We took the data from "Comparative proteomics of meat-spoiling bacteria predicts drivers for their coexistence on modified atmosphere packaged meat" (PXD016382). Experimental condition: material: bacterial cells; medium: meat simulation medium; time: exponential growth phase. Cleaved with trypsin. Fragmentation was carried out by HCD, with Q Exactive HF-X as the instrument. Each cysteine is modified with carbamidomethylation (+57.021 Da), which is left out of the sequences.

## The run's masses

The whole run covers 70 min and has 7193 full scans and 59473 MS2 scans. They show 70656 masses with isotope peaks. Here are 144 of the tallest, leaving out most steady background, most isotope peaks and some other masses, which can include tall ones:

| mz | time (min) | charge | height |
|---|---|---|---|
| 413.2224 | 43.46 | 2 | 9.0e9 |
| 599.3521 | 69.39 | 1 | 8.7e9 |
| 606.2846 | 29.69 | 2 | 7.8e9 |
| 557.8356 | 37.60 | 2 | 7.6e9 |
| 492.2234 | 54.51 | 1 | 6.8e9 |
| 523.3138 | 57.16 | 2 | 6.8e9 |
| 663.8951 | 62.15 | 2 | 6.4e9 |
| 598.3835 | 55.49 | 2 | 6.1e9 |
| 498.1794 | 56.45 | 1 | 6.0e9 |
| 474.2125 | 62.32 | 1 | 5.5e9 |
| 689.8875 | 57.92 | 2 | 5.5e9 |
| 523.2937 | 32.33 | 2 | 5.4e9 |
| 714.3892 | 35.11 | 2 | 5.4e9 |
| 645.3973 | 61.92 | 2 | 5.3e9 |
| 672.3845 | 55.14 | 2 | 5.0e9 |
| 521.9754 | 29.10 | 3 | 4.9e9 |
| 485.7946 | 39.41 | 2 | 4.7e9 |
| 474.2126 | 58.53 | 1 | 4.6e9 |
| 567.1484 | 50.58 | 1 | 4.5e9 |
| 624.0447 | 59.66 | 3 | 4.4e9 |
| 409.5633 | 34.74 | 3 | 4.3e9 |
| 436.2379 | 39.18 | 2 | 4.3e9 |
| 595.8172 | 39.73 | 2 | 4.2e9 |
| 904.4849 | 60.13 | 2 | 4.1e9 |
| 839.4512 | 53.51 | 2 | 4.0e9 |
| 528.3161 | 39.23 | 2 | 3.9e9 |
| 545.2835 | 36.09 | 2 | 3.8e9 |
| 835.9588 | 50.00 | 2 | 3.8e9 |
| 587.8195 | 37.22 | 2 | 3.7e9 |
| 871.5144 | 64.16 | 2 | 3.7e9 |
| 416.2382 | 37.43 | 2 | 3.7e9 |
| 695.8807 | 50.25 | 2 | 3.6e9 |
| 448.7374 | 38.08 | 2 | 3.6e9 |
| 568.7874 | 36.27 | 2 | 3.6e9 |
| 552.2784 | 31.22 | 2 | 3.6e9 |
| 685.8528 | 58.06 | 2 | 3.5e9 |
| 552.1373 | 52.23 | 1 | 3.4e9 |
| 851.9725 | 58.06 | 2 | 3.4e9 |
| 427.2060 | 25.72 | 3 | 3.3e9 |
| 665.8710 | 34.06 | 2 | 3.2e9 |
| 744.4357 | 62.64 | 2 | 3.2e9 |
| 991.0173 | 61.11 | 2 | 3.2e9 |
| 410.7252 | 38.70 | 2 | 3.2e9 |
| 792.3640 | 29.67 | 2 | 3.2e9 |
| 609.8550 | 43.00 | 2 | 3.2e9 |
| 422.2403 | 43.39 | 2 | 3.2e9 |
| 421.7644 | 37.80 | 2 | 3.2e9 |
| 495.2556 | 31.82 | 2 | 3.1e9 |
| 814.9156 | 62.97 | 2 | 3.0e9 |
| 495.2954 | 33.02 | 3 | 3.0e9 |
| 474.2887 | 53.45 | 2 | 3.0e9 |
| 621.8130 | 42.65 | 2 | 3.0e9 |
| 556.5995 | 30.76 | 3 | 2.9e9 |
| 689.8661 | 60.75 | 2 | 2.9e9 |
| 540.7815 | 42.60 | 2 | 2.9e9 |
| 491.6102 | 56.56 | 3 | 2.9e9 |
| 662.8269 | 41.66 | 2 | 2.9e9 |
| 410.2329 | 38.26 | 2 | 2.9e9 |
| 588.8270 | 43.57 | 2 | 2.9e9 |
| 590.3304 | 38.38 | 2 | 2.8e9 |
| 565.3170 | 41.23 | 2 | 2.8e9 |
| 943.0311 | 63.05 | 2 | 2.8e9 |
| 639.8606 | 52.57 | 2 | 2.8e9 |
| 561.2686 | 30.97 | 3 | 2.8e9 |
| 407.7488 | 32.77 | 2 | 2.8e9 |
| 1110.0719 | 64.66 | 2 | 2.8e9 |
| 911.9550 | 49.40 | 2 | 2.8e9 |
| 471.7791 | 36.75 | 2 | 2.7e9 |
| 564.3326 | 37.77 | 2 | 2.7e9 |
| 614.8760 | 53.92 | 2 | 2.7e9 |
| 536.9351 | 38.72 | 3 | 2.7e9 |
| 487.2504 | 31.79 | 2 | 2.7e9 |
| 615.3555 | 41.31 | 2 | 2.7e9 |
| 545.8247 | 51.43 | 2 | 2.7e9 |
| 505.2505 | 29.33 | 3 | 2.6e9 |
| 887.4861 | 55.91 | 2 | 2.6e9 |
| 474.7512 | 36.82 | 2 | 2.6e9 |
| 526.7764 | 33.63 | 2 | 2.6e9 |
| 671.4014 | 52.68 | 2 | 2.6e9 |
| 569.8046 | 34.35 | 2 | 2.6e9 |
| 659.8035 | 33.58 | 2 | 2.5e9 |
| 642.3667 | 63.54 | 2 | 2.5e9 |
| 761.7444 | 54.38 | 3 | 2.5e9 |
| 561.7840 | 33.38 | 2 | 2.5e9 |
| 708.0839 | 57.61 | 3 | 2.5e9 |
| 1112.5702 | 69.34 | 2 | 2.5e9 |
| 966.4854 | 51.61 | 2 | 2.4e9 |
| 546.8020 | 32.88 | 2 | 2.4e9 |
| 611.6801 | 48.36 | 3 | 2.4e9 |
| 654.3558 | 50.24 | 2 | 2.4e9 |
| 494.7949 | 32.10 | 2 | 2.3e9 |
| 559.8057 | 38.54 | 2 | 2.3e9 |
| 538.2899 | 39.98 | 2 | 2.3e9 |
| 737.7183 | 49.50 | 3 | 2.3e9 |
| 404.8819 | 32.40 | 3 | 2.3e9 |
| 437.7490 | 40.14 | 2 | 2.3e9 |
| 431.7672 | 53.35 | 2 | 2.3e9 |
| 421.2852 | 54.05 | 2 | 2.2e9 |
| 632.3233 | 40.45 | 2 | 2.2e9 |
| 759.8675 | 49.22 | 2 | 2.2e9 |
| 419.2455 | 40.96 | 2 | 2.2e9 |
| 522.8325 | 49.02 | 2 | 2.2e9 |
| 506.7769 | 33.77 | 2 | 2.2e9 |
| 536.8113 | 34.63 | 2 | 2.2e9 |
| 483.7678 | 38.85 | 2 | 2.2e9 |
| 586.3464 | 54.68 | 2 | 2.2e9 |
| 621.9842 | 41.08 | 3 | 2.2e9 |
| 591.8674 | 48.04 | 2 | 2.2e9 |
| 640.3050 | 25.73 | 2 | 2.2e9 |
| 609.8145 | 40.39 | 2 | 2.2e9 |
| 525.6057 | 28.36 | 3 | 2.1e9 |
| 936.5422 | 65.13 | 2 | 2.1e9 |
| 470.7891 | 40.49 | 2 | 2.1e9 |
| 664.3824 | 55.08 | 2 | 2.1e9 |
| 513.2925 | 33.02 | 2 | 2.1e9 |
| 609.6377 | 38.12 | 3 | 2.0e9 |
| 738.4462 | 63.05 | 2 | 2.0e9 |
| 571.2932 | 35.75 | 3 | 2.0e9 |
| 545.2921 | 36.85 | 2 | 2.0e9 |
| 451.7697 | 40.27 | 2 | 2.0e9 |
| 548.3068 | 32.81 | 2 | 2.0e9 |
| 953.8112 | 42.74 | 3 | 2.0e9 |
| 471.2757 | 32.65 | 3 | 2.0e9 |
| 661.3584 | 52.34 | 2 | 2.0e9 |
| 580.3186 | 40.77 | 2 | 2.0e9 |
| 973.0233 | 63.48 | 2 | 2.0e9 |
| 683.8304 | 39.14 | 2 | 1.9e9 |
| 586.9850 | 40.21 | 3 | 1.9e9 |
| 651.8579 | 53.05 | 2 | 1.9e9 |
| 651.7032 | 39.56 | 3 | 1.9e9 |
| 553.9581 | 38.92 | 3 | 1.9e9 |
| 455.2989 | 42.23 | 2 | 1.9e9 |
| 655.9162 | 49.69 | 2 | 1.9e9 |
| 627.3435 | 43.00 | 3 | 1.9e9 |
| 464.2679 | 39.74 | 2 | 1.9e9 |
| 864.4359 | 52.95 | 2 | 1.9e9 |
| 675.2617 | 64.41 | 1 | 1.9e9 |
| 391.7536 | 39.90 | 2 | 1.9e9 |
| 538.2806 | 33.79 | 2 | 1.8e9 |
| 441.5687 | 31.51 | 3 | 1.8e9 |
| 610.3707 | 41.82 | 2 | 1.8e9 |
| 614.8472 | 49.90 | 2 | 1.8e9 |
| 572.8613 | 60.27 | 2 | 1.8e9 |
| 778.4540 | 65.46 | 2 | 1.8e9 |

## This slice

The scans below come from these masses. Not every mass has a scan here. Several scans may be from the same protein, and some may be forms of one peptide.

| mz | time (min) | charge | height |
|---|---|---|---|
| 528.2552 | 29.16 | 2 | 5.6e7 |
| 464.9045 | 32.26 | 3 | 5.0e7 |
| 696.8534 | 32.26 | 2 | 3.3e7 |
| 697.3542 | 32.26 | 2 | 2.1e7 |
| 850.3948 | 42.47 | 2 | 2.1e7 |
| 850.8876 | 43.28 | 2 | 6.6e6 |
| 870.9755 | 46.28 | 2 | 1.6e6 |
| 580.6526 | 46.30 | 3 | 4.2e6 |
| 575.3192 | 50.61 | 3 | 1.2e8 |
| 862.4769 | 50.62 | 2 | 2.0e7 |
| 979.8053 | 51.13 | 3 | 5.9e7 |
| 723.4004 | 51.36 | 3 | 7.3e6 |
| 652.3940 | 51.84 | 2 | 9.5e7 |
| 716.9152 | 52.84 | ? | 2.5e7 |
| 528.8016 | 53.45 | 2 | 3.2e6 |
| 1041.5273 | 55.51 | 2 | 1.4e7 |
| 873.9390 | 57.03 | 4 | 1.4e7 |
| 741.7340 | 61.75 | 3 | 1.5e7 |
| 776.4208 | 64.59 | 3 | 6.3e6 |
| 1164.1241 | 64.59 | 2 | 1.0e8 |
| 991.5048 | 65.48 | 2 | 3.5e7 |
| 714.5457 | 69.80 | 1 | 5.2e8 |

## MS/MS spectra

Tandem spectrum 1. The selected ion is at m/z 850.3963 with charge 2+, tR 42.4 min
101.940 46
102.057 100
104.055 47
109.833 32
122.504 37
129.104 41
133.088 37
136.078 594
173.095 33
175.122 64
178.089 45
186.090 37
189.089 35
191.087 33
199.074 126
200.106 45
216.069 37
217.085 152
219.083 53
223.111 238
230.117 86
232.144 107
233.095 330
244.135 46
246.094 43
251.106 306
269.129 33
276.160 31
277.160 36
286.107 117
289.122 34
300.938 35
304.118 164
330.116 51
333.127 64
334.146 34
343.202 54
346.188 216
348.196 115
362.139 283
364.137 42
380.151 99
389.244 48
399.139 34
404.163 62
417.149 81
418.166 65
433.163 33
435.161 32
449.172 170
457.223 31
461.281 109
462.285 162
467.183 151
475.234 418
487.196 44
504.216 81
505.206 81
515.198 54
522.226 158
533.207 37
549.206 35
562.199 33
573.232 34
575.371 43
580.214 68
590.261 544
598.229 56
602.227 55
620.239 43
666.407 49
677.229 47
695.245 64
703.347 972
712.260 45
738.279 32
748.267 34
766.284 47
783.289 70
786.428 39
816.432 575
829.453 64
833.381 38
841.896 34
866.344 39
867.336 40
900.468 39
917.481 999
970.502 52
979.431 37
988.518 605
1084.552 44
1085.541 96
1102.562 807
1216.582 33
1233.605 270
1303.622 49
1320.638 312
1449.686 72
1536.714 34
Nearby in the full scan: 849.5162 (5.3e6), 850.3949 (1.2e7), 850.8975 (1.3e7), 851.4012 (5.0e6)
Rank 1: YSESMNATILDENGR
How sure: 99%
Next best: none found
Protein: Proline--tRNA ligase (proS, A0A7Z8G4K5)
Ion assignments:
175.122  y1
232.144  y2
346.188  y3
475.234  y4
590.261  y5
703.347  y6
816.432  y7
917.481  y8
988.518  y9
1102.562  y10
1233.605  y11
1320.638  y12
1449.686  y13
1536.714  y14
251.106  b2
380.151  b3
467.183  b4
598.229  b5
457.223  y4-H2O
573.232  y5-NH3
970.502  y9-H2O
1084.552  y10-H2O
1085.541  y10-NH3
1216.582  y11-NH3
1303.622  y12-NH3
233.095  b2-H2O
362.139  b3-H2O
449.172  b4-H2O
580.214  b5-H2O
695.245  b6-NH3
766.284  b7-NH3
866.344  b8-H2O
867.336  b8-NH3
979.431  b9-H2O
223.111  a2
173.095  int. AT
186.090  int. NA
189.089  int. SE-CO
191.087  int. SM-CO
199.074  int. SE-H2O
217.085  int. SE
219.083  int. SM
246.094  int. MN
286.107  int. SES-H2O
304.118  int. SES
333.127  int. SMN
404.163  int. SMNA
435.161  int. SESM
102.057  Imm-E
104.055  Imm-M
136.078  Imm-Y

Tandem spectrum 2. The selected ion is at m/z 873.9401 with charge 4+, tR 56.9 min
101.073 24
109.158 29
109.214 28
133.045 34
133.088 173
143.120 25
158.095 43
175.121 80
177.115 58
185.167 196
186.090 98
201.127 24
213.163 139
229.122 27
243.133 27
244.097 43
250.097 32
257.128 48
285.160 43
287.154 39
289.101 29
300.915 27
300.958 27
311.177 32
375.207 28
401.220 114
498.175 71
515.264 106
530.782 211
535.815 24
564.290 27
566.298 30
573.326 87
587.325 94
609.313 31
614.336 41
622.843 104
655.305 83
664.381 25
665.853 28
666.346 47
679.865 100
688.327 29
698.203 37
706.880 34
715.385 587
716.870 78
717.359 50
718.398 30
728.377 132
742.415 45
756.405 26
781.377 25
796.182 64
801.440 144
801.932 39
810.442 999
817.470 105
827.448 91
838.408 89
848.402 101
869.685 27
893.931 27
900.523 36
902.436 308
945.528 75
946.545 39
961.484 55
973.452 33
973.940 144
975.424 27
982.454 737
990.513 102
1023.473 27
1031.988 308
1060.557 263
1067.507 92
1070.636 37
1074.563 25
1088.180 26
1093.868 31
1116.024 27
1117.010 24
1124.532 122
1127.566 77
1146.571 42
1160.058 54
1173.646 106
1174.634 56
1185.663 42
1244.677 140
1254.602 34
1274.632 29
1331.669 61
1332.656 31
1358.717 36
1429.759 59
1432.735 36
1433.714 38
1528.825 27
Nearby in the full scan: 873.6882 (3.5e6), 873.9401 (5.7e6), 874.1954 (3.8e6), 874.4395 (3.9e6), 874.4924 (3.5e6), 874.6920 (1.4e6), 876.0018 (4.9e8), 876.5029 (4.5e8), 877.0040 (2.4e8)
Rank 1: VIADRYVQDLANAVCGANETGFHYVNVNPER via the M+1 peak
How sure: 99%
Next best: none found
Protein: Proline--tRNA ligase (proS, A0A7Z8G4K5)
Ion assignments:
175.121  y1
401.220  y3
515.264  y4
614.336  y5
728.377  y6
827.448  y7
990.513  y8
1127.566  y9
564.290  y9²⁺
1331.669  y11
781.377  y13²⁺
838.408  y14²⁺
902.436  y16²⁺
982.454  y17²⁺
655.305  y17³⁺
1031.988  y18²⁺
688.327  y18³⁺
1067.507  y19²⁺
1124.532  y20²⁺
1160.058  y21²⁺
1093.868  y29³⁺
213.163  b2
718.398  b6
817.470  b7
945.528  b8
1060.557  b9
530.782  b9²⁺
1173.646  b10
587.325  b10²⁺
1244.677  b11
622.843  b11²⁺
1358.717  b12
679.865  b12²⁺
1429.759  b13
715.385  b13²⁺
1528.825  b14
158.095  y1-NH3
893.931  y16-NH3²⁺
973.452  y17-H2O²⁺
973.940  y17-NH3²⁺
1023.473  y18-NH3²⁺
1116.024  y20-NH3²⁺
756.405  b14-NH3²⁺
185.167  a2
186.090  int. AN
201.127  int. DL-CO
229.122  int. DL
244.097  int. QD
257.128  int. ANA
285.160  int. NAV
289.101  int. CGA
311.177  int. VNP
101.073  Imm-Q
133.045  Imm-C(cam)

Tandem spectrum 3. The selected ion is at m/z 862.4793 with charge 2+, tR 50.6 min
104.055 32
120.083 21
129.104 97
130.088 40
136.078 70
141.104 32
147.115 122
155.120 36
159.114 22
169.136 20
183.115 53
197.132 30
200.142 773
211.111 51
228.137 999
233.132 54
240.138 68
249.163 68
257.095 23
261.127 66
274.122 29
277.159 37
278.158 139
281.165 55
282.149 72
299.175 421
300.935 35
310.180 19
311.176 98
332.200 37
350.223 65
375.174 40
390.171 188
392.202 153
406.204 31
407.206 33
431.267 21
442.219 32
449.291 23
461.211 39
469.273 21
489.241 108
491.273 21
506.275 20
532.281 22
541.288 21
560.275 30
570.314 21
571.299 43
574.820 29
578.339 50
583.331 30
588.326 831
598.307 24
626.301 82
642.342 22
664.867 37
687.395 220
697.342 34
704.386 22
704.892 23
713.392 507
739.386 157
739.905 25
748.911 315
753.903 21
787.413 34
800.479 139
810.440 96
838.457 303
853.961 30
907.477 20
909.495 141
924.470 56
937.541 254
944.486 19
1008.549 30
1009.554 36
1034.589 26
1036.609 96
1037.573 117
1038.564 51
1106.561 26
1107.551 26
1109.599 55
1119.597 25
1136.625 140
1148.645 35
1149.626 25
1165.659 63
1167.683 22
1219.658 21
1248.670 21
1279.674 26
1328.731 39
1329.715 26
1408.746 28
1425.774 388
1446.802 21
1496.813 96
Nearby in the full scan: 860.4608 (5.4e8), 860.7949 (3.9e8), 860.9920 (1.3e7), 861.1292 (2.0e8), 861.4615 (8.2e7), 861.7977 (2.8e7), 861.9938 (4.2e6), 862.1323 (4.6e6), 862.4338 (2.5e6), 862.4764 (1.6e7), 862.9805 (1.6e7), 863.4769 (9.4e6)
Rank 1: NIAPYEVHLVPVNMK
How sure: 99%
Next best: none found
Protein: Proline--tRNA ligase (proS, A0A7Z8G4K5)
Ion assignments:
147.115  y1
278.158  y2
392.202  y3
491.273  y4
588.326  y5
687.395  y6
800.479  y7
937.541  y8
469.273  y8²⁺
1036.609  y9
1165.659  y10
583.331  y10²⁺
1328.731  y11
664.867  y11²⁺
1425.774  y12
713.392  y12²⁺
1496.813  y13
748.911  y13²⁺
228.137  b2
299.175  b3
787.413  b7
924.470  b8
1136.625  b10
1446.802  b13
129.104  y1-H2O
130.088  y1-NH3
261.127  y2-NH3
375.174  y3-NH3
571.299  y5-NH3
574.820  y10-NH3²⁺
1408.746  y12-NH3
704.386  y12-H2O²⁺
739.905  y13-H2O²⁺
211.111  b2-NH3
281.165  b3-H2O
282.149  b3-NH3
541.288  b5-H2O
1119.597  b10-NH3
200.142  a2
853.961  precursor-NH3²⁺
169.136  int. VP-CO
197.132  int. VP
311.176  int. PVN
350.223  int. VHL
390.171  int. PYE
442.219  int. PVNM
449.291  int. VHLV
461.211  int. APYE
489.241  int. PYEV
626.301  int. PYEVH
739.386  int. PYEVHL
104.055  Imm-M
136.078  Imm-Y
704.892  y12-H2O²⁺ M+1

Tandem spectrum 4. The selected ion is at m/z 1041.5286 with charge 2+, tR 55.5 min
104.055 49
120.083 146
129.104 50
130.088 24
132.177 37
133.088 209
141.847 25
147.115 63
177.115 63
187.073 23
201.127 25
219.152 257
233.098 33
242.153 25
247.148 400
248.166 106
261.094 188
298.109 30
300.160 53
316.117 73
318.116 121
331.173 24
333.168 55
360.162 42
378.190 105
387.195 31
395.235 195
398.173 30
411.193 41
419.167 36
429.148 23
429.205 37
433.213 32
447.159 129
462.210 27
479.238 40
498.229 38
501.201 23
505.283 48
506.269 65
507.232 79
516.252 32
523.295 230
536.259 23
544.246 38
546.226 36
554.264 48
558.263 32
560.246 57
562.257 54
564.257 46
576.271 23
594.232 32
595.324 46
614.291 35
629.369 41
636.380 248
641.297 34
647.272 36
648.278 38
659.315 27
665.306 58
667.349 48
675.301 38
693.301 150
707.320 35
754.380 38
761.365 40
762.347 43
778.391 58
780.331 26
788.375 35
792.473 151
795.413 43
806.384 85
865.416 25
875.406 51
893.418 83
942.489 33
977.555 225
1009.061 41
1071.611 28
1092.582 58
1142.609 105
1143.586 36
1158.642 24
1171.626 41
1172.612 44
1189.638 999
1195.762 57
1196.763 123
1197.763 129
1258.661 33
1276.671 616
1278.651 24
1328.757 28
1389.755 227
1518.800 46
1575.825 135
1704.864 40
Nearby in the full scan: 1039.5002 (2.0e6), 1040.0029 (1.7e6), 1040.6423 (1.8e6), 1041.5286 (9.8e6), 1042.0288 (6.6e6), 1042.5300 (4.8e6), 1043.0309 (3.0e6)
Rank 1: FVMEGELSPDGQGVIQFTK
How sure: 99%
Next best: none found
Protein: Proline--tRNA ligase (proS, A0A7Z8G4K5)
Ion assignments:
147.115  y1
248.166  y2
395.235  y3
523.295  y4
636.380  y5
792.473  y7
977.555  y9
1092.582  y10
1189.638  y11
595.324  y11²⁺
1276.671  y12
1389.755  y13
1518.800  y14
1575.825  y15
1704.864  y16
247.148  b2
378.190  b3
507.232  b4
564.257  b5
693.301  b6
806.384  b7
893.418  b8
129.104  y1-H2O
130.088  y1-NH3
505.283  y4-H2O
506.269  y4-NH3
1171.626  y11-H2O
1172.612  y11-NH3
1258.661  y12-H2O
788.375  b7-H2O
875.406  b8-H2O
219.152  a2
479.238  a4
536.259  a5
665.306  a6
778.391  a7
187.073  int. EG
201.127  int. LS
233.098  int. ME-CO
242.153  int. IQ
261.094  int. ME
298.109  int. EGE-H2O
300.160  int. GEL
316.117  int. EGE
318.116  int. MEG
360.162  int. VME
387.195  int. GELS
398.173  int. PDGQ
429.205  int. EGEL
447.159  int. MEGE
554.264  int. PDGQGV
104.055  Imm-M
120.083  Imm-F

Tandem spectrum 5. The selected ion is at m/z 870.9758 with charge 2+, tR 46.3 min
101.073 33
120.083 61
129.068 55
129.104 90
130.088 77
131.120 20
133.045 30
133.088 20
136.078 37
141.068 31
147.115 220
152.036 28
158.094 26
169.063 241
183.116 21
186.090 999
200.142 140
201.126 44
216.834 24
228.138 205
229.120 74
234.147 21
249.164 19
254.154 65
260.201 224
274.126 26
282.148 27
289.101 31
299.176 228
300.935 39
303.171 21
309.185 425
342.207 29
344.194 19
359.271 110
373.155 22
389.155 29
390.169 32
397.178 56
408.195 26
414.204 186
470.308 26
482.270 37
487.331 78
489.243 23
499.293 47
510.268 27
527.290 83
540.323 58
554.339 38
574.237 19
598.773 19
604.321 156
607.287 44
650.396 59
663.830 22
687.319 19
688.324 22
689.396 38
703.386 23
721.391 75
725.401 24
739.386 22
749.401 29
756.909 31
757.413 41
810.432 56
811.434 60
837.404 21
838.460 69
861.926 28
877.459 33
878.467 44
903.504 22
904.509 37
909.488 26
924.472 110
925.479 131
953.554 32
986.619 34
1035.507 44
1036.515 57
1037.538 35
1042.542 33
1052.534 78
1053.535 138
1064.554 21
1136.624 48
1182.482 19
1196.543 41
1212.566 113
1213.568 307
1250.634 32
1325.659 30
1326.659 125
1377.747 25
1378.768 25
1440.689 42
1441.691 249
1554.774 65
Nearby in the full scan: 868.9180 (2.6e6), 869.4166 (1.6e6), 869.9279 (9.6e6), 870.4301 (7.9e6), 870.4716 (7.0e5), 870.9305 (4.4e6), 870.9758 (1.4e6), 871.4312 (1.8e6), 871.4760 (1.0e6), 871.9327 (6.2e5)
Rank 1: NIAPYEVHLVPVNM(+15.99)K via the M+1 peak
How sure: 98%
Next best: none found
Protein: Proline--tRNA ligase (proS, A0A7Z8G4K5)
Ion assignments:
147.115  y1
408.195  y3
604.321  y5
703.386  y6
721.391  y12²⁺
756.909  y13²⁺
228.138  b2
299.176  b3
924.472  b8
1136.624  b10
129.104  y1-H2O
130.088  y1-NH3
540.323  y5-CH4SO
282.148  b3-NH3
200.142  a2
390.169  int. PYE
489.243  int. PYEV
739.386  int. PYEVHL
136.078  Imm-Y
757.413  y13²⁺ M+1
925.479  b8 M+1

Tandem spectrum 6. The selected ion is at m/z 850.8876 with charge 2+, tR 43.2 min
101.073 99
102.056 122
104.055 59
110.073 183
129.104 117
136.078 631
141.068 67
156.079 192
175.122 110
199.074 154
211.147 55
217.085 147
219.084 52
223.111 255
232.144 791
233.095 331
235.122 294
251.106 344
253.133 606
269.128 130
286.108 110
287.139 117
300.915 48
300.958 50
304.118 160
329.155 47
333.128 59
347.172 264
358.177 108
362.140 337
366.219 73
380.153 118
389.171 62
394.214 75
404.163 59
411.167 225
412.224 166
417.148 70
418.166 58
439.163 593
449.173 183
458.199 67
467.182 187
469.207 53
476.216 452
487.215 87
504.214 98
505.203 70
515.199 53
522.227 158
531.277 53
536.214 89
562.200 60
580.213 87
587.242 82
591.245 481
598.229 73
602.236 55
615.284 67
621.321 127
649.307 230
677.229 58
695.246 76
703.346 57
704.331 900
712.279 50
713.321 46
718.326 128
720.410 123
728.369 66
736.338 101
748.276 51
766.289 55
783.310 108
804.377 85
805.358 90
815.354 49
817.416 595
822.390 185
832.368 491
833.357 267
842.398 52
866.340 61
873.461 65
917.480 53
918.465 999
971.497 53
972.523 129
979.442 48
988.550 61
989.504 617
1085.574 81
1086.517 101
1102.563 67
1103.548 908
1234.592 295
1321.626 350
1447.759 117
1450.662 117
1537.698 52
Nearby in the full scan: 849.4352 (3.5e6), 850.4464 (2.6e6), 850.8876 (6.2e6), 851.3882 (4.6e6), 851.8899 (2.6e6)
Against scan 1, the neutral mass is about 0.98 Da heavier. Shared peaks include that scan's b2, b3, b4, b5, y1 and y2. Shifted by that mass: that scan's y3 to 347.172, y4 to 476.216, y5 to 591.245, y6 to 704.331, y7 to 817.416.
Rank 1: YSESMNATILDEN(+0.98)GR
How sure: 99%
Next best: none found
Protein: Proline--tRNA ligase (proS, A0A7Z8G4K5)
Ion assignments:
175.122  y1
232.144  y2
347.172  y3
476.216  y4
591.245  y5
704.331  y6
817.416  y7
918.465  y8
989.504  y9
1103.548  y10
1234.592  y11
1321.626  y12
1450.662  y13
1537.698  y14
251.106  b2
380.153  b3
467.182  b4
598.229  b5
783.310  b7
971.497  y9-H2O
1086.517  y10-NH3
233.095  b2-H2O
362.140  b3-H2O
449.173  b4-H2O
580.213  b5-H2O
695.246  b6-NH3
766.289  b7-NH3
866.340  b8-H2O
223.111  a2
199.074  int. SE-H2O
217.085  int. SE
219.084  int. SM
269.128  int. NAT-H2O
286.108  int. SES-H2O
287.139  int. NAT
304.118  int. SES
333.128  int. SMN
404.163  int. SMNA
102.056  Imm-E
104.055  Imm-M
136.078  Imm-Y

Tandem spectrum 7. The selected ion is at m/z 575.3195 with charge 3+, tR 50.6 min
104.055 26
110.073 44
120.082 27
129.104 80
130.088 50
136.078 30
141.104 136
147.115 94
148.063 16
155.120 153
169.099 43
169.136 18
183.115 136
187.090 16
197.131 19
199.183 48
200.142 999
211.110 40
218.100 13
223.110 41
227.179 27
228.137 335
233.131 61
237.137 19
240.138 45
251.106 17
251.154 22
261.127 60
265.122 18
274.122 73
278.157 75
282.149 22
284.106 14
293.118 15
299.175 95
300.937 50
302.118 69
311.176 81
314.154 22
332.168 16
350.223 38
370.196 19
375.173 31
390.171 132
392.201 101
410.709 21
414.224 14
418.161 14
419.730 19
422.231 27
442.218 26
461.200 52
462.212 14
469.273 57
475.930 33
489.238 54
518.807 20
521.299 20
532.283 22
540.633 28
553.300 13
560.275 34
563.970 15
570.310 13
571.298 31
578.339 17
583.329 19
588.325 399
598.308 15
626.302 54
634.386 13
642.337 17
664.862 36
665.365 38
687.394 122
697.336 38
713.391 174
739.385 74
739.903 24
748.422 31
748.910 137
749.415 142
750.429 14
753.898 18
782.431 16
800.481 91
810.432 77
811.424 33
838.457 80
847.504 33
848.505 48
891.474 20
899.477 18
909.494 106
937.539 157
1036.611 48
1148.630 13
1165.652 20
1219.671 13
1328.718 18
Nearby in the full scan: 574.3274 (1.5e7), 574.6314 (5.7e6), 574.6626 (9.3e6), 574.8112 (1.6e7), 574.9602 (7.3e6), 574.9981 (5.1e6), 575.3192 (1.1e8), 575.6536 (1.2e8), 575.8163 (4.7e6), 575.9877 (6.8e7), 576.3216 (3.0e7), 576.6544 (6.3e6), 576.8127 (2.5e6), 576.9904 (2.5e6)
The same neutral mass as scan 3, in a different charge state and at about the same time. Recurring here: that scan's y8²⁺, y9, y10, y10²⁺, y11, y11²⁺, y12²⁺ and y13²⁺.
Rank 1: NIAPYEVHLVPVNMK
How sure: 99%
Next best: none found
Protein: Proline--tRNA ligase (proS, A0A7Z8G4K5)
Ion assignments:
147.115  y1
278.157  y2
392.201  y3
588.325  y5
687.394  y6
800.481  y7
937.539  y8
469.273  y8²⁺
1036.611  y9
518.807  y9²⁺
1165.652  y10
583.329  y10²⁺
1328.718  y11
664.862  y11²⁺
713.391  y12²⁺
475.930  y12³⁺
748.910  y13²⁺
228.137  b2
299.175  b3
129.104  y1-H2O
130.088  y1-NH3
261.127  y2-NH3
375.173  y3-NH3
571.298  y5-NH3
1148.630  y10-NH3
739.903  y13-H2O²⁺
211.110  b2-NH3
282.149  b3-NH3
200.142  a2
141.104  int. AP-CO
169.099  int. AP
169.136  int. VP-CO
197.131  int. VP
237.137  int. VH
251.154  int. HL
265.122  int. YE-CO
293.118  int. YE
311.176  int. PVN
350.223  int. VHL
390.171  int. PYE
442.218  int. PVNM
489.238  int. PYEV
626.302  int. PYEVH
739.385  int. PYEVHL
104.055  Imm-M
110.073  Imm-H
136.078  Imm-Y
665.365  y11²⁺ M+1
749.415  y13²⁺ M+1

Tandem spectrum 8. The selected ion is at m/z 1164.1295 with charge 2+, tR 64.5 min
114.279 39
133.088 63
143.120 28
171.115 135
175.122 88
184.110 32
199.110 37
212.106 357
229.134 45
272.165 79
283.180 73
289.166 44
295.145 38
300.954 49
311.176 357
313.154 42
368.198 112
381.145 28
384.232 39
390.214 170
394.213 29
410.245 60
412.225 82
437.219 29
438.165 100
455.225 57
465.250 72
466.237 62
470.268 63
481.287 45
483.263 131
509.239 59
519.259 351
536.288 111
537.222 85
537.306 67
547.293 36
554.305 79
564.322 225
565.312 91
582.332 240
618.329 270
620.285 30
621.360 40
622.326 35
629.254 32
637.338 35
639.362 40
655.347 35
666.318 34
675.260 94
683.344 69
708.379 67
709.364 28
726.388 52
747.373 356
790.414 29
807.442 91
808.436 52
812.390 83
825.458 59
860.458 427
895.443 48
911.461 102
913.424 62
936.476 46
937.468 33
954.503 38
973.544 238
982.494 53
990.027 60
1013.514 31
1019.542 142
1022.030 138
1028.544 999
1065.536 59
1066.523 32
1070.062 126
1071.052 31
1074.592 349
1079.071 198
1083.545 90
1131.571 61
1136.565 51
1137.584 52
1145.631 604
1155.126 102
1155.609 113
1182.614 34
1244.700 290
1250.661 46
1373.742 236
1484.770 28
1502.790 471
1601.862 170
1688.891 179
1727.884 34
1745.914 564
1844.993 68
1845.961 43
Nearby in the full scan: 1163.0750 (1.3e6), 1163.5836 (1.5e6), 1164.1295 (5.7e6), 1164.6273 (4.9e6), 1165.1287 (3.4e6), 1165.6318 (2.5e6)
Rank 1: VATPNVGSVEEVATLLEVETNR
How sure: 99%
Next best: none found
Protein: Proline--tRNA ligase (proS, A0A7Z8G4K5)
Ion assignments:
175.122  y1
289.166  y2
390.214  y3
519.259  y4
618.329  y5
747.373  y6
860.458  y7
973.544  y8
1074.592  y9
1145.631  y10
1244.700  y11
1373.742  y12
1502.790  y13
1601.862  y14
1688.891  y15
1745.914  y16
1844.993  y17
1028.544  y19²⁺
1079.071  y20²⁺
171.115  b2
272.165  b3
483.263  b5
582.332  b6
726.388  b8
825.458  b9
954.503  b10
1083.545  b11
1182.614  b12
1484.770  y13-H2O
1019.542  y19-H2O²⁺
1070.062  y20-H2O²⁺
465.250  b5-H2O
466.237  b5-NH3
564.322  b6-H2O
622.326  b7-NH3
708.379  b8-H2O
709.364  b8-NH3
807.442  b9-H2O
808.436  b9-NH3
937.468  b10-NH3
1065.536  b11-H2O
1066.523  b11-NH3
143.120  a2
1155.126  precursor-H2O²⁺
1155.609  precursor-NH3²⁺
184.110  int. PN-CO
199.110  int. TP
212.106  int. PN
295.145  int. TPN-H2O
311.176  int. PNV
313.154  int. TPN
368.198  int. PNVG
412.225  int. TPNV

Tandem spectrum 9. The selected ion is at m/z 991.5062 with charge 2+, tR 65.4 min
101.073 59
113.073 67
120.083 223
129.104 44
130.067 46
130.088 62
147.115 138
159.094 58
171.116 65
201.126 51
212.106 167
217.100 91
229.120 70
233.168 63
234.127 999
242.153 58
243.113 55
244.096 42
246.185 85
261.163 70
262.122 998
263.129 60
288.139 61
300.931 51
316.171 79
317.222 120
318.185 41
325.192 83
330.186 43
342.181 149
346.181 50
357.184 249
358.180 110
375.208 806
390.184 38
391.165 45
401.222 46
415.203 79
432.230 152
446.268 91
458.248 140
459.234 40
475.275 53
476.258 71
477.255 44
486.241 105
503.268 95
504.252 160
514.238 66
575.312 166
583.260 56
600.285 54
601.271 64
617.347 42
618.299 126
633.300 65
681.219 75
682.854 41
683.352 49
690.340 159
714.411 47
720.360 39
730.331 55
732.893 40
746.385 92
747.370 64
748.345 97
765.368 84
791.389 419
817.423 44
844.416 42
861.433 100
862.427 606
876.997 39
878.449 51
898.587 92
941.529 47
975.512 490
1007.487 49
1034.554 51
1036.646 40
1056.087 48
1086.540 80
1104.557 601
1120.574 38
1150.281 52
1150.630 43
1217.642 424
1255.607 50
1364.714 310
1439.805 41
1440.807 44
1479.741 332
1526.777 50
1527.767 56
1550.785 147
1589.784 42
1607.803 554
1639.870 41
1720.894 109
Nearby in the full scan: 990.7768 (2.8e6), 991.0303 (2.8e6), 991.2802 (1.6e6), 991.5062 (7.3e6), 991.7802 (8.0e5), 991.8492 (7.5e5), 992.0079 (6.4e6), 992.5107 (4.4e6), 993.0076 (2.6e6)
Rank 1: NFLGADFLELATDEEAVK
How sure: 99%
Next best: none found
Protein: Proline--tRNA ligase (proS, A0A7Z8G4K5)
Ion assignments:
147.115  y1
246.185  y2
317.222  y3
446.268  y4
575.312  y5
690.340  y6
791.389  y7
862.427  y8
975.512  y9
1104.557  y10
1217.642  y11
1364.714  y12
682.854  y12²⁺
1479.741  y13
1550.785  y14
1607.803  y15
1720.894  y16
262.122  b2
375.208  b3
432.230  b4
503.268  b5
618.299  b6
765.368  b7
878.449  b8
1007.487  b9
1120.574  b10
129.104  y1-H2O
130.088  y1-NH3
844.416  y8-H2O
1086.540  y10-H2O
1589.784  y15-H2O
358.180  b3-NH3
415.203  b4-NH3
486.241  b5-NH3
600.285  b6-H2O
601.271  b6-NH3
748.345  b7-NH3
861.433  b8-NH3
234.127  a2
475.275  a5
171.116  int. LG
233.168  int. FL-CO
242.153  int. LGA
244.096  int. GAD
261.163  int. FL
318.185  int. FLG
357.184  int. LGAD
391.165  int. GADF
120.083  Imm-F
683.352  y12²⁺ M+1

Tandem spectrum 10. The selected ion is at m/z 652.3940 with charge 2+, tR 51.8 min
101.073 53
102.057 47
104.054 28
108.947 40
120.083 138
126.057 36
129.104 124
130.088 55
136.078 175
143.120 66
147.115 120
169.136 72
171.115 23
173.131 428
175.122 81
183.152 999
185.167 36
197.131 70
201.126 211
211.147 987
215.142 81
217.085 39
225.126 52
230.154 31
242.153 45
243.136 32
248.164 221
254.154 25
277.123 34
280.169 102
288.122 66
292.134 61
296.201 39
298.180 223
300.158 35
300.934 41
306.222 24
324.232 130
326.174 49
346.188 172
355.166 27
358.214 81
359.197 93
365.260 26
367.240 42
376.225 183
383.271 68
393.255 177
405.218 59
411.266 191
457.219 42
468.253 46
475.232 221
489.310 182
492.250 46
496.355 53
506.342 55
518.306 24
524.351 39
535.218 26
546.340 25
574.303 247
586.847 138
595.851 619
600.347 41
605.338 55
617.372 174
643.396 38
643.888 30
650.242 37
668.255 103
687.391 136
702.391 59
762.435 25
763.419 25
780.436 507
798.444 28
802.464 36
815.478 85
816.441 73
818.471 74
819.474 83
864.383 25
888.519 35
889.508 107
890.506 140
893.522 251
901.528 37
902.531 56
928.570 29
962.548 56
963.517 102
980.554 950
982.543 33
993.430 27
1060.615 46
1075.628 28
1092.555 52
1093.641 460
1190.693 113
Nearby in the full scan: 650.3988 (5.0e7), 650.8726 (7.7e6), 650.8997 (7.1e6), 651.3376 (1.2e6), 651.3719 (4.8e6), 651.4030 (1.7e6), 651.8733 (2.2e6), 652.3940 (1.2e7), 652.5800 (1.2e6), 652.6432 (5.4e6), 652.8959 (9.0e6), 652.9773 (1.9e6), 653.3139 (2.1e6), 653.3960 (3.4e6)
Rank 1: LPLSLYQIQTK
How sure: 99%
Next best: none found
Protein: Proline--tRNA ligase (proS, A0A7Z8G4K5)
Ion assignments:
147.115  y1
248.164  y2
376.225  y3
489.310  y4
617.372  y5
780.436  y6
893.522  y7
980.554  y8
1093.641  y9
1190.693  y10
595.851  y10²⁺
211.147  b2
324.232  b3
411.266  b4
524.351  b5
815.478  b7
928.570  b8
129.104  y1-H2O
130.088  y1-NH3
230.154  y2-H2O
358.214  y3-H2O
359.197  y3-NH3
600.347  y5-NH3
962.548  y8-H2O
1075.628  y9-H2O
586.847  y10-H2O²⁺
306.222  b3-H2O
393.255  b4-H2O
506.342  b5-H2O
798.444  b7-NH3
183.152  a2
383.271  a4
496.355  a5
173.131  int. LS-CO
201.126  int. LS
242.153  int. QI
280.169  int. PLS-H2O
292.134  int. YQ
298.180  int. PLS
405.218  int. LYQ
492.250  int. SLYQ
518.306  int. LYQI
702.391  int. PLSLYQ
101.073  Imm-Q
136.078  Imm-Y

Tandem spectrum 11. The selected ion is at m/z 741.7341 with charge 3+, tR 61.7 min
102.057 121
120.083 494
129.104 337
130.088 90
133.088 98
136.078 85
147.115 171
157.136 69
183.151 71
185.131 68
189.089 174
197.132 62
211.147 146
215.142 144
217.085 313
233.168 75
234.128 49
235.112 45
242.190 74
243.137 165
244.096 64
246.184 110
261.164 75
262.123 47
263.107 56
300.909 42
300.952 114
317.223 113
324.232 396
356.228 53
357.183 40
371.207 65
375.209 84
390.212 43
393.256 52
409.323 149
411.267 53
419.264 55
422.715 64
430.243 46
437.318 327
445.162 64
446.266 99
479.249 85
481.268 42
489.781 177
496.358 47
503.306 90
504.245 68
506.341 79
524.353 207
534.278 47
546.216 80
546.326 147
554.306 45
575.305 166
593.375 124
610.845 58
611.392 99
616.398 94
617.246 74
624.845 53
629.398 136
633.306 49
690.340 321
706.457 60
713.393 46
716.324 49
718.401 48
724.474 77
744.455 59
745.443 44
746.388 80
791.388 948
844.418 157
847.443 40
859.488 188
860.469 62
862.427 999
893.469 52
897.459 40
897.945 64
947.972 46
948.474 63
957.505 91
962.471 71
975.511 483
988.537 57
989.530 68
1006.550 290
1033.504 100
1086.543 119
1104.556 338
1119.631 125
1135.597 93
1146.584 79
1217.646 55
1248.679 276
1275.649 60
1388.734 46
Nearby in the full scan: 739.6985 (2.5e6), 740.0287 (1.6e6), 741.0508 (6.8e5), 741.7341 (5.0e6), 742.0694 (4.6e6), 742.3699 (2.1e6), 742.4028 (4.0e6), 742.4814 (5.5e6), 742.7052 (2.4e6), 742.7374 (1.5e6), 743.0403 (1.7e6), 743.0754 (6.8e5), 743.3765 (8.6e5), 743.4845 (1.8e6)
Against scan 9, this peptide measures about 241.18 Da heavier. The peaks in common include scan 9's y4, y5, y6, y7, y8, y9, y10 and y11. Shifted by that mass: that scan's b2 to 503.306 (b4 here), b5 to 744.455 (b7 here), b7 to 1006.550 (b9 here), b8 to 1119.631 (b10 here), b9 to 1248.679 (b11 here).
Rank 1: LKNFLGADFLELATDEEAVK
How sure: 99%
Next best: none found
Protein: Proline--tRNA ligase (proS, A0A7Z8G4K5)
Ion assignments:
147.115  y1
246.184  y2
317.223  y3
446.266  y4
575.305  y5
690.340  y6
791.388  y7
862.427  y8
975.511  y9
1104.556  y10
1217.646  y11
242.190  b2
503.306  b4
744.455  b7
430.243  b8²⁺
1006.550  b9
1119.631  b10
1248.679  b11
624.845  b11²⁺
129.104  y1-H2O
130.088  y1-NH3
844.418  y8-H2O
422.715  y8-H2O²⁺
957.505  y9-H2O
1086.543  y10-H2O
988.537  b9-H2O
989.530  b9-NH3
157.136  int. LA-CO
185.131  int. LA
189.089  int. TD-CO
215.142  int. LE-CO
217.085  int. TD
233.168  int. FL-CO
234.128  int. NF-CO
235.112  int. DF-CO
243.137  int. LE
244.096  int. GAD
261.164  int. FL
262.123  int. NF
263.107  int. DF
357.183  int. LGAD
375.209  int. NFL
445.162  int. DEEA
102.057  Imm-E
120.083  Imm-F

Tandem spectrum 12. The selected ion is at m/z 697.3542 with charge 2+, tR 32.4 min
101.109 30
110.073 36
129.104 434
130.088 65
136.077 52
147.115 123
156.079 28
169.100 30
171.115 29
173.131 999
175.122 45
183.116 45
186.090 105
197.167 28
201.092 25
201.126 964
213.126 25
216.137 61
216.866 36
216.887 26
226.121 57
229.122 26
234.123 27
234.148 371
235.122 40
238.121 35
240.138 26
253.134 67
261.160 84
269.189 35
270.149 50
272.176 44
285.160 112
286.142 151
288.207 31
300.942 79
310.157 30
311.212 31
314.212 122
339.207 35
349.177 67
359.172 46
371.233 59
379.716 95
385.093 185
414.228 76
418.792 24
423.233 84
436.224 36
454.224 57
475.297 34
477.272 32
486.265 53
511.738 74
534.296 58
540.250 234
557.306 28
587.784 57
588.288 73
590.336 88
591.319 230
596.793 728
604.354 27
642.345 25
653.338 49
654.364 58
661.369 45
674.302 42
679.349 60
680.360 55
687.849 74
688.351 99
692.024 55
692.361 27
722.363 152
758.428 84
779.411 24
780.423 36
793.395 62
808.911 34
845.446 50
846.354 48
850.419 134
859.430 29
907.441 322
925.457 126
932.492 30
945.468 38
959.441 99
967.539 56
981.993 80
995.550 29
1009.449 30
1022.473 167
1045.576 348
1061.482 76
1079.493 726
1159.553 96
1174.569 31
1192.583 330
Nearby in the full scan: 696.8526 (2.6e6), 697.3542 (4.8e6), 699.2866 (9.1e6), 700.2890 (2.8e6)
Rank 1: SIIGDGGAMGGKDSK via the M+1 peak
How sure: 99%
Next best: none found
Protein: Proline--tRNA ligase (proS, A0A7Z8G4K5)
Ion assignments:
147.115  y1
234.148  y2
349.177  y3
477.272  y4
534.296  y5
591.319  y6
722.363  y7
793.395  y8
850.419  y9
907.441  y10
454.224  y10²⁺
1022.473  y11
511.738  y11²⁺
1079.493  y12
540.250  y12²⁺
1192.583  y13
596.793  y13²⁺
653.338  y14²⁺
201.126  b2
314.212  b3
371.233  b4
486.265  b5
1159.553  b13
129.104  y1-H2O
130.088  y1-NH3
216.137  y2-H2O
1061.482  y12-H2O
1174.569  y13-H2O
587.784  y13-H2O²⁺
588.288  y13-NH3²⁺
183.116  b2-H2O
173.131  a2
687.849  precursor-H2O²⁺
171.115  int. IG
186.090  int. GGA
286.142  int. IGD
101.109  Imm-K
688.351  precursor-H2O²⁺ M+1

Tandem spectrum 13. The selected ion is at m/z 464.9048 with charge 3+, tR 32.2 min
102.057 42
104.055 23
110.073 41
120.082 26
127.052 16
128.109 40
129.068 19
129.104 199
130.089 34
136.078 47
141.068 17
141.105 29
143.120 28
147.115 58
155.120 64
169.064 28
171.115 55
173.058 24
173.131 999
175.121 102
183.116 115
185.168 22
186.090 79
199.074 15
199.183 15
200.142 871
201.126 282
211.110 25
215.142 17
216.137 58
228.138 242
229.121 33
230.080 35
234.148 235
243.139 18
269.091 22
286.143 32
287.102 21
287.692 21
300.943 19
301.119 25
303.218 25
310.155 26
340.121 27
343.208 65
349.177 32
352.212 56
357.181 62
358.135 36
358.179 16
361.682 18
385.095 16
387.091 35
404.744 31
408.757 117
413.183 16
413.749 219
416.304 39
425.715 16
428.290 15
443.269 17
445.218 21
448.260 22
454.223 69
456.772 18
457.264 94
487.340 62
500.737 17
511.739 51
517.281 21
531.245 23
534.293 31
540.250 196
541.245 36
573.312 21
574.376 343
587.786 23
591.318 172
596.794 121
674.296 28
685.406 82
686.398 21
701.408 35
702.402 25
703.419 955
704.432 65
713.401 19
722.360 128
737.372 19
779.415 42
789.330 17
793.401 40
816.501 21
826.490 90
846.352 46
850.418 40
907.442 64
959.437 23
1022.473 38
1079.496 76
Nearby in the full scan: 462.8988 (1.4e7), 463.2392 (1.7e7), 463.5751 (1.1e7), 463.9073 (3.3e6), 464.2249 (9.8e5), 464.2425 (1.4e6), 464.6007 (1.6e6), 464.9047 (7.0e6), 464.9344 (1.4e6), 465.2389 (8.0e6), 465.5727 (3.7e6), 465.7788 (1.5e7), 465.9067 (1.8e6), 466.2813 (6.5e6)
Rank 1: SIIGDGGAMGGKDSK
How sure: 99%
Next best: none found
Protein: Proline--tRNA ligase (proS, A0A7Z8G4K5)
Ion assignments:
147.115  y1
234.148  y2
349.177  y3
534.293  y5
591.318  y6
722.360  y7
361.682  y7²⁺
793.401  y8
850.418  y9
425.715  y9²⁺
907.442  y10
454.223  y10²⁺
1022.473  y11
511.739  y11²⁺
1079.496  y12
540.250  y12²⁺
596.794  y13²⁺
201.126  b2
129.104  y1-H2O
130.089  y1-NH3
216.137  y2-H2O
573.312  y6-H2O
445.218  y10-H2O²⁺
531.245  y12-H2O²⁺
587.786  y13-H2O²⁺
183.116  b2-H2O
173.131  a2
186.090  int. GGA
230.080  int. GDG
286.143  int. IGD
287.102  int. GDGG
301.119  int. DGGA
358.179  int. GGKD
104.055  Imm-M

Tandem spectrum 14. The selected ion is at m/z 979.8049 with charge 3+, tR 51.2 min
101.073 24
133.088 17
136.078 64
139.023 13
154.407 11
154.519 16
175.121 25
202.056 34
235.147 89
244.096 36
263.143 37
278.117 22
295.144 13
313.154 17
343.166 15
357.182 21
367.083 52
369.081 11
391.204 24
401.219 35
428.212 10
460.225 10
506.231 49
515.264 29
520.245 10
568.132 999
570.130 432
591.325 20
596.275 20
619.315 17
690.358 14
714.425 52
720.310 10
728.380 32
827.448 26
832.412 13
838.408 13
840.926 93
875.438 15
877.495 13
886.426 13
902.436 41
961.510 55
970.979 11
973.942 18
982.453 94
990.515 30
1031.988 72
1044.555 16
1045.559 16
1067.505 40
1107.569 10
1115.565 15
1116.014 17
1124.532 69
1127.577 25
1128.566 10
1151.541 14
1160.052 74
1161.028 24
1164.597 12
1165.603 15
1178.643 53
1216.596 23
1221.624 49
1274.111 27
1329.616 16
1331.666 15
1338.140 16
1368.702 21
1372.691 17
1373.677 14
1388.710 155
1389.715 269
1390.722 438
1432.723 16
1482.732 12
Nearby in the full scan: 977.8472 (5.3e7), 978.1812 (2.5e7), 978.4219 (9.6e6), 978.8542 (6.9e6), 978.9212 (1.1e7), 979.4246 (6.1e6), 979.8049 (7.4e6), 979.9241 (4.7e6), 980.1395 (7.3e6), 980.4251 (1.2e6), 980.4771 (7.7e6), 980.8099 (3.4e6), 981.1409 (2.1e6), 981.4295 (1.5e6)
Rank 1: YVQDLANAVCGANETGFHYVNVNPER
How sure: 99%
Next best: none found
Protein: Proline--tRNA ligase (proS, A0A7Z8G4K5)
Ion assignments:
175.121  y1
401.219  y3
515.264  y4
728.380  y6
827.448  y7
990.515  y8
1127.577  y9
1331.666  y11
1432.723  y12
838.408  y14²⁺
902.436  y16²⁺
982.453  y17²⁺
1031.988  y18²⁺
1067.505  y19²⁺
1124.532  y20²⁺
1160.052  y21²⁺
1216.596  y22²⁺
1274.111  y23²⁺
1338.140  y24²⁺
263.143  b2
391.204  b3
506.231  b4
619.315  b5
690.358  b6
875.438  b8
973.942  y17-NH3²⁺
1116.014  y20-NH3²⁺
1151.541  y21-NH3²⁺
1329.616  y24-NH3²⁺
235.147  a2
591.325  a5
343.166  int. VQD
357.182  int. QDL
101.073  Imm-Q
136.078  Imm-Y

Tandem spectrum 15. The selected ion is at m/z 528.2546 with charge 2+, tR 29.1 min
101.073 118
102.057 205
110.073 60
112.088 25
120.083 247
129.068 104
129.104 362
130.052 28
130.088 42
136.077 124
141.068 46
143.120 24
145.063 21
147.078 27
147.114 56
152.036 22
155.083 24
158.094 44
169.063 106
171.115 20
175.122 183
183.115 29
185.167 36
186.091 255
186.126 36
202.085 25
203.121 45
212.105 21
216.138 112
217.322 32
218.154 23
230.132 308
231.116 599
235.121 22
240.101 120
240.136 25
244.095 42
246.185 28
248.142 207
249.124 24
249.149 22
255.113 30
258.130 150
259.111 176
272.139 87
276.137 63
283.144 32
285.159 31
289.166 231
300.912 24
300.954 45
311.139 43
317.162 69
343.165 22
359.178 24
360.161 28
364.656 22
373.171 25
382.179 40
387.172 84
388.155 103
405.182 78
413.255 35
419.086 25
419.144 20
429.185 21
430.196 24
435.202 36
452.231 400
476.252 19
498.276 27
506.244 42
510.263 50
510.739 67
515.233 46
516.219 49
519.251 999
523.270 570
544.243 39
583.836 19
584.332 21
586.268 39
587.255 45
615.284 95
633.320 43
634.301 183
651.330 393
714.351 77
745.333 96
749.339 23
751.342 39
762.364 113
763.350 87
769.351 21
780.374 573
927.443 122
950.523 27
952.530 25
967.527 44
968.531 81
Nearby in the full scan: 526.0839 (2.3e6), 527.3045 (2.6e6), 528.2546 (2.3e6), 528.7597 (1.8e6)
Rank 1: QFEQAYNR
How sure: 99%
Next best: none found
Protein: Proline--tRNA ligase (proS, A0A7Z8G4K5)
Ion assignments:
175.122  y1
289.166  y2
452.231  y3
523.270  y4
651.330  y5
780.374  y6
927.443  y7
276.137  b2
405.182  b3
158.094  y1-NH3
272.139  y2-NH3
435.202  y3-NH3
506.244  y4-NH3
634.301  y5-NH3
762.364  y6-H2O
763.350  y6-NH3
382.179  y6-NH3²⁺
258.130  b2-H2O
259.111  b2-NH3
387.172  b3-H2O
388.155  b3-NH3
515.233  b4-H2O
516.219  b4-NH3
586.268  b5-H2O
587.255  b5-NH3
749.339  b6-H2O
101.073  a1
248.142  a2
519.251  precursor-H2O²⁺
102.057  Imm-E
112.088  Imm-R-NH3
120.083  Imm-F
136.077  Imm-Y

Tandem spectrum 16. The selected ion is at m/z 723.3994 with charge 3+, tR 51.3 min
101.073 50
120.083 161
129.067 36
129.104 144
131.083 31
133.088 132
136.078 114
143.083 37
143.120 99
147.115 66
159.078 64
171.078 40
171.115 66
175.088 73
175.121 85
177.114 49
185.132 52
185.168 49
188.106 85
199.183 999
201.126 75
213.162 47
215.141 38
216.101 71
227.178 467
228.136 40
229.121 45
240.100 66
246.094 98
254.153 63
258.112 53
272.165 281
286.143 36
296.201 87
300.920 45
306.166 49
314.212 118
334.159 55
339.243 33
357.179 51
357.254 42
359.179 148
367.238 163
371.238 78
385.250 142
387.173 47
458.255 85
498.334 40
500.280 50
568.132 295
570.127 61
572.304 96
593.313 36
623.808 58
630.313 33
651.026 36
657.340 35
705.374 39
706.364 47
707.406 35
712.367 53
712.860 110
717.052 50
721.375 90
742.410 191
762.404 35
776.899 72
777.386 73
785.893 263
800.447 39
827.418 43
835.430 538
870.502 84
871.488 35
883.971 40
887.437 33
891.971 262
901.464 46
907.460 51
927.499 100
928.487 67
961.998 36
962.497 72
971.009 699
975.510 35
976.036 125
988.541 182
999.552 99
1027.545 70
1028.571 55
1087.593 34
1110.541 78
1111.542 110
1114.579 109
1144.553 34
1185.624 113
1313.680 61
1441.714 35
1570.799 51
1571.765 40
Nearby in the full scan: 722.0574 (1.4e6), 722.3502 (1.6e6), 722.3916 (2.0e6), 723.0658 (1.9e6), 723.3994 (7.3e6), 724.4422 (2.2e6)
Rank 1: LLSAIVEQQADEKGINWPR via the M+1 peak
How sure: 99%
Next best: none found
Protein: Proline--tRNA ligase (proS, A0A7Z8G4K5)
Ion assignments:
175.121  y1
458.255  y3
572.304  y4
742.410  y6
870.502  y7
999.552  y8
500.280  y8²⁺
1114.579  y9
1185.624  y10
593.313  y10²⁺
1313.680  y11
657.340  y11²⁺
721.375  y12²⁺
1570.799  y13
785.893  y13²⁺
835.430  y14²⁺
891.971  y15²⁺
927.499  y16²⁺
971.009  y17²⁺
1027.545  y18²⁺
227.178  b2
314.212  b3
385.250  b4
498.334  b5
712.367  y12-H2O²⁺
712.860  y12-NH3²⁺
776.899  y13-H2O²⁺
777.386  y13-NH3²⁺
961.998  y17-H2O²⁺
962.497  y17-NH3²⁺
296.201  b3-H2O
367.238  b4-H2O
199.183  a2
357.254  a4
717.052  precursor-H2O³⁺
131.083  int. SA-CO
143.120  int. GI-CO
159.078  int. SA
171.115  int. GI
185.132  int. AI
185.168  int. IV-CO
201.126  int. LS
213.162  int. IV
228.136  int. IN
229.121  int. VE
240.100  int. EQ-H2O
254.153  int. LSA-H2O
258.112  int. EQ
272.165  int. LSA
357.179  int. VEQ
101.073  Imm-Q

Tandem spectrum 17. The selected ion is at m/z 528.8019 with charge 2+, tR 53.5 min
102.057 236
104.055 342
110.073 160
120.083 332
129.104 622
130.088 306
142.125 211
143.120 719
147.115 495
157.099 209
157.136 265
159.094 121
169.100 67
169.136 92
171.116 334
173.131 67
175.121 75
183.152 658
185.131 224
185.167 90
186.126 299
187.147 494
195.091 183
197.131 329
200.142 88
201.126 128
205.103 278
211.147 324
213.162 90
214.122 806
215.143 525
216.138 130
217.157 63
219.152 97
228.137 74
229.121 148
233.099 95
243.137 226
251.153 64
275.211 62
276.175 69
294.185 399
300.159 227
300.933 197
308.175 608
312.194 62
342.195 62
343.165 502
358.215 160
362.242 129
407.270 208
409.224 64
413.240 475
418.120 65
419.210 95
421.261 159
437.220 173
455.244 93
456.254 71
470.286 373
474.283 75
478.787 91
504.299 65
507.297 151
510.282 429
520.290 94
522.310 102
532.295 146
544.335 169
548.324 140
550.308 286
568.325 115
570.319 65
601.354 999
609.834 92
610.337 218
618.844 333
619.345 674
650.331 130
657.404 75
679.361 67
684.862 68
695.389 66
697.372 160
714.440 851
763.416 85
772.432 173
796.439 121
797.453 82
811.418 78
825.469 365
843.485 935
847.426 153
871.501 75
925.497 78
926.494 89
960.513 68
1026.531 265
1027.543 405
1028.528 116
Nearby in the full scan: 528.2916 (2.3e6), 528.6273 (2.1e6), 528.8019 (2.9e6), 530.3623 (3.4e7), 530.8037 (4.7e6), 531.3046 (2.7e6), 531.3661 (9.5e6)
Rank 1: (+43.01)-GIEIGHIFK
How sure: 90%
Next best: none found
Protein: Proline--tRNA ligase (proS, A0A7Z8G4K5)
Ion assignments:
147.115  y1
294.185  y2
407.270  y3
544.335  y4
601.354  y5
714.440  y6
843.485  y7
478.787  y8²⁺
214.122  b2
343.165  b3
456.254  b4
650.331  b6
763.416  b7
129.104  y1-H2O
130.088  y1-NH3
276.175  y2-H2O
825.469  y7-H2O
413.240  y7-H2O²⁺
186.126  a2
520.290  precursor-NH3²⁺
300.159  int. EIG
308.175  int. IGH
421.261  int. IGHI
437.220  int. EIGH
455.244  int. GHIF
102.057  Imm-E
110.073  Imm-H
120.083  Imm-F

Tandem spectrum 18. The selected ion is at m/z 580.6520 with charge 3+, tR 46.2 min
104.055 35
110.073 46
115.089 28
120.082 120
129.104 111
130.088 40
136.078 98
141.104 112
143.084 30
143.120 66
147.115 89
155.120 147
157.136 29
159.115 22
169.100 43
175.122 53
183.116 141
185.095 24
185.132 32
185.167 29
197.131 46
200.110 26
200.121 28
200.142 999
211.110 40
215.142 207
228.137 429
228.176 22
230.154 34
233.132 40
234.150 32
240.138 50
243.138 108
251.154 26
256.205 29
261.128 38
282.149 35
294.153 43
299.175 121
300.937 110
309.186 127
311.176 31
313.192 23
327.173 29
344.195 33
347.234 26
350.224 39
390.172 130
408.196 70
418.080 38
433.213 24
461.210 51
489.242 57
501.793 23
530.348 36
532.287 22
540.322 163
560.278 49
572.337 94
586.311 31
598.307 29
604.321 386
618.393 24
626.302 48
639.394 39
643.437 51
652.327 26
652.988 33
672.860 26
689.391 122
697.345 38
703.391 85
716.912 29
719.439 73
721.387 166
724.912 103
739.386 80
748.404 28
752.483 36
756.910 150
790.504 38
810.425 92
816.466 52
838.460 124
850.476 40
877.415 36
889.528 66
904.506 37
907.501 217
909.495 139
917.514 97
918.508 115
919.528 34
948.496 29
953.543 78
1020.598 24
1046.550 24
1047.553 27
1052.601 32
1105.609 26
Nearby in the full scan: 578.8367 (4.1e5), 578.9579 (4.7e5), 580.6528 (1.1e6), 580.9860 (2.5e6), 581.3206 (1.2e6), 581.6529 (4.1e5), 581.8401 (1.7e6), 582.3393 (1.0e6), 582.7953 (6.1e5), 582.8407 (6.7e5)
Relative to scan 3, the neutral mass is about 15.99 Da heavier. The peaks in common include scan 3's b2, b3 and y1. Moved by the same mass: that scan's y2 to 294.153, y3 to 408.196, y5 to 604.321, y6 to 703.391, y7 to 816.466.
Rank 1: NIAPYEVHLVPVNM(+15.99)K
How sure: 99%
Next best: none found
Protein: Proline--tRNA ligase (proS, A0A7Z8G4K5)
Ion assignments:
147.115  y1
294.153  y2
408.196  y3
604.321  y5
703.391  y6
816.466  y7
953.543  y8
1052.601  y9
672.860  y11²⁺
721.387  y12²⁺
756.910  y13²⁺
228.137  b2
299.175  b3
129.104  y1-H2O
130.088  y1-NH3
230.154  y2-CH4SO
344.195  y3-CH4SO
540.322  y5-CH4SO
639.394  y6-CH4SO
689.391  y12-CH4SO²⁺
724.912  y13-CH4SO²⁺
211.110  b2-NH3
282.149  b3-NH3
200.142  a2
311.176  int. PVN
350.224  int. VHL
390.172  int. PYE
461.210  int. APYE
489.242  int. PYEV
626.302  int. PYEVH
739.386  int. PYEVHL
104.055  Imm-M
110.073  Imm-H
136.078  Imm-Y

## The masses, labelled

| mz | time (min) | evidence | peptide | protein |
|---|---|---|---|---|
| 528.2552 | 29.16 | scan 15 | QFEQAYNR | proS |
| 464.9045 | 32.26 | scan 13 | SIIGDGGAMGGKDSK | proS |
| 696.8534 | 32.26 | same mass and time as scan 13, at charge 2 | SIIGDGGAMGGKDSK | proS |
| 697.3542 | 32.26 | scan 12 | SIIGDGGAMGGKDSK via the M+1 peak | proS |
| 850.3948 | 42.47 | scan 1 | YSESMNATILDENGR | proS |
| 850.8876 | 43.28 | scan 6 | YSESMNATILDEN(+0.98)GR | proS |
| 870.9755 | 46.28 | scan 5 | NIAPYEVHLVPVNM(+15.99)K via the M+1 peak | proS |
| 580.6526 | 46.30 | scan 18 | NIAPYEVHLVPVNM(+15.99)K | proS |
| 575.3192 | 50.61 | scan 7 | NIAPYEVHLVPVNMK | proS |
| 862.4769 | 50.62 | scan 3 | NIAPYEVHLVPVNMK | proS |
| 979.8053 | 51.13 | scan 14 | YVQDLANAVCGANETGFHYVNVNPER | proS |
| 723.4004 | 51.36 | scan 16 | LLSAIVEQQADEKGINWPR via the M+1 peak | proS |
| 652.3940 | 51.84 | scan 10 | LPLSLYQIQTK | proS |
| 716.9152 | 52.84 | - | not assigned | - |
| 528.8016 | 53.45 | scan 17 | (+43.01)-GIEIGHIFK | proS |
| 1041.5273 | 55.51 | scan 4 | FVMEGELSPDGQGVIQFTK | proS |
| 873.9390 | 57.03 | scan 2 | VIADRYVQDLANAVCGANETGFHYVNVNPER via the M+1 peak | proS |
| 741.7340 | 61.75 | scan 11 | LKNFLGADFLELATDEEAVK | proS |
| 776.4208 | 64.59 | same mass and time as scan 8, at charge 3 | VATPNVGSVEEVATLLEVETNR | proS |
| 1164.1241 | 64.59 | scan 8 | VATPNVGSVEEVATLLEVETNR | proS |
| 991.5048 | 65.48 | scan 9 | NFLGADFLELATDEEAVK | proS |
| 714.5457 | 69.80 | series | probably an ethoxylated polymer, one of a series with steps of C2H4O | - |

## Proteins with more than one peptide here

- Scans 1, 2, 3, 4, 5, 6, 7, 8, 9, 10, 11, 12, 13, 14, 15, 16, 17 and 18: 13 peptides of Proline--tRNA ligase (proS, A0A7Z8G4K5). These scans cover residues 128-138, 176-183, 194-208, 255-276, 305-324, 344-374, 386-413, 418-432 and 448-481 of its 568 residues.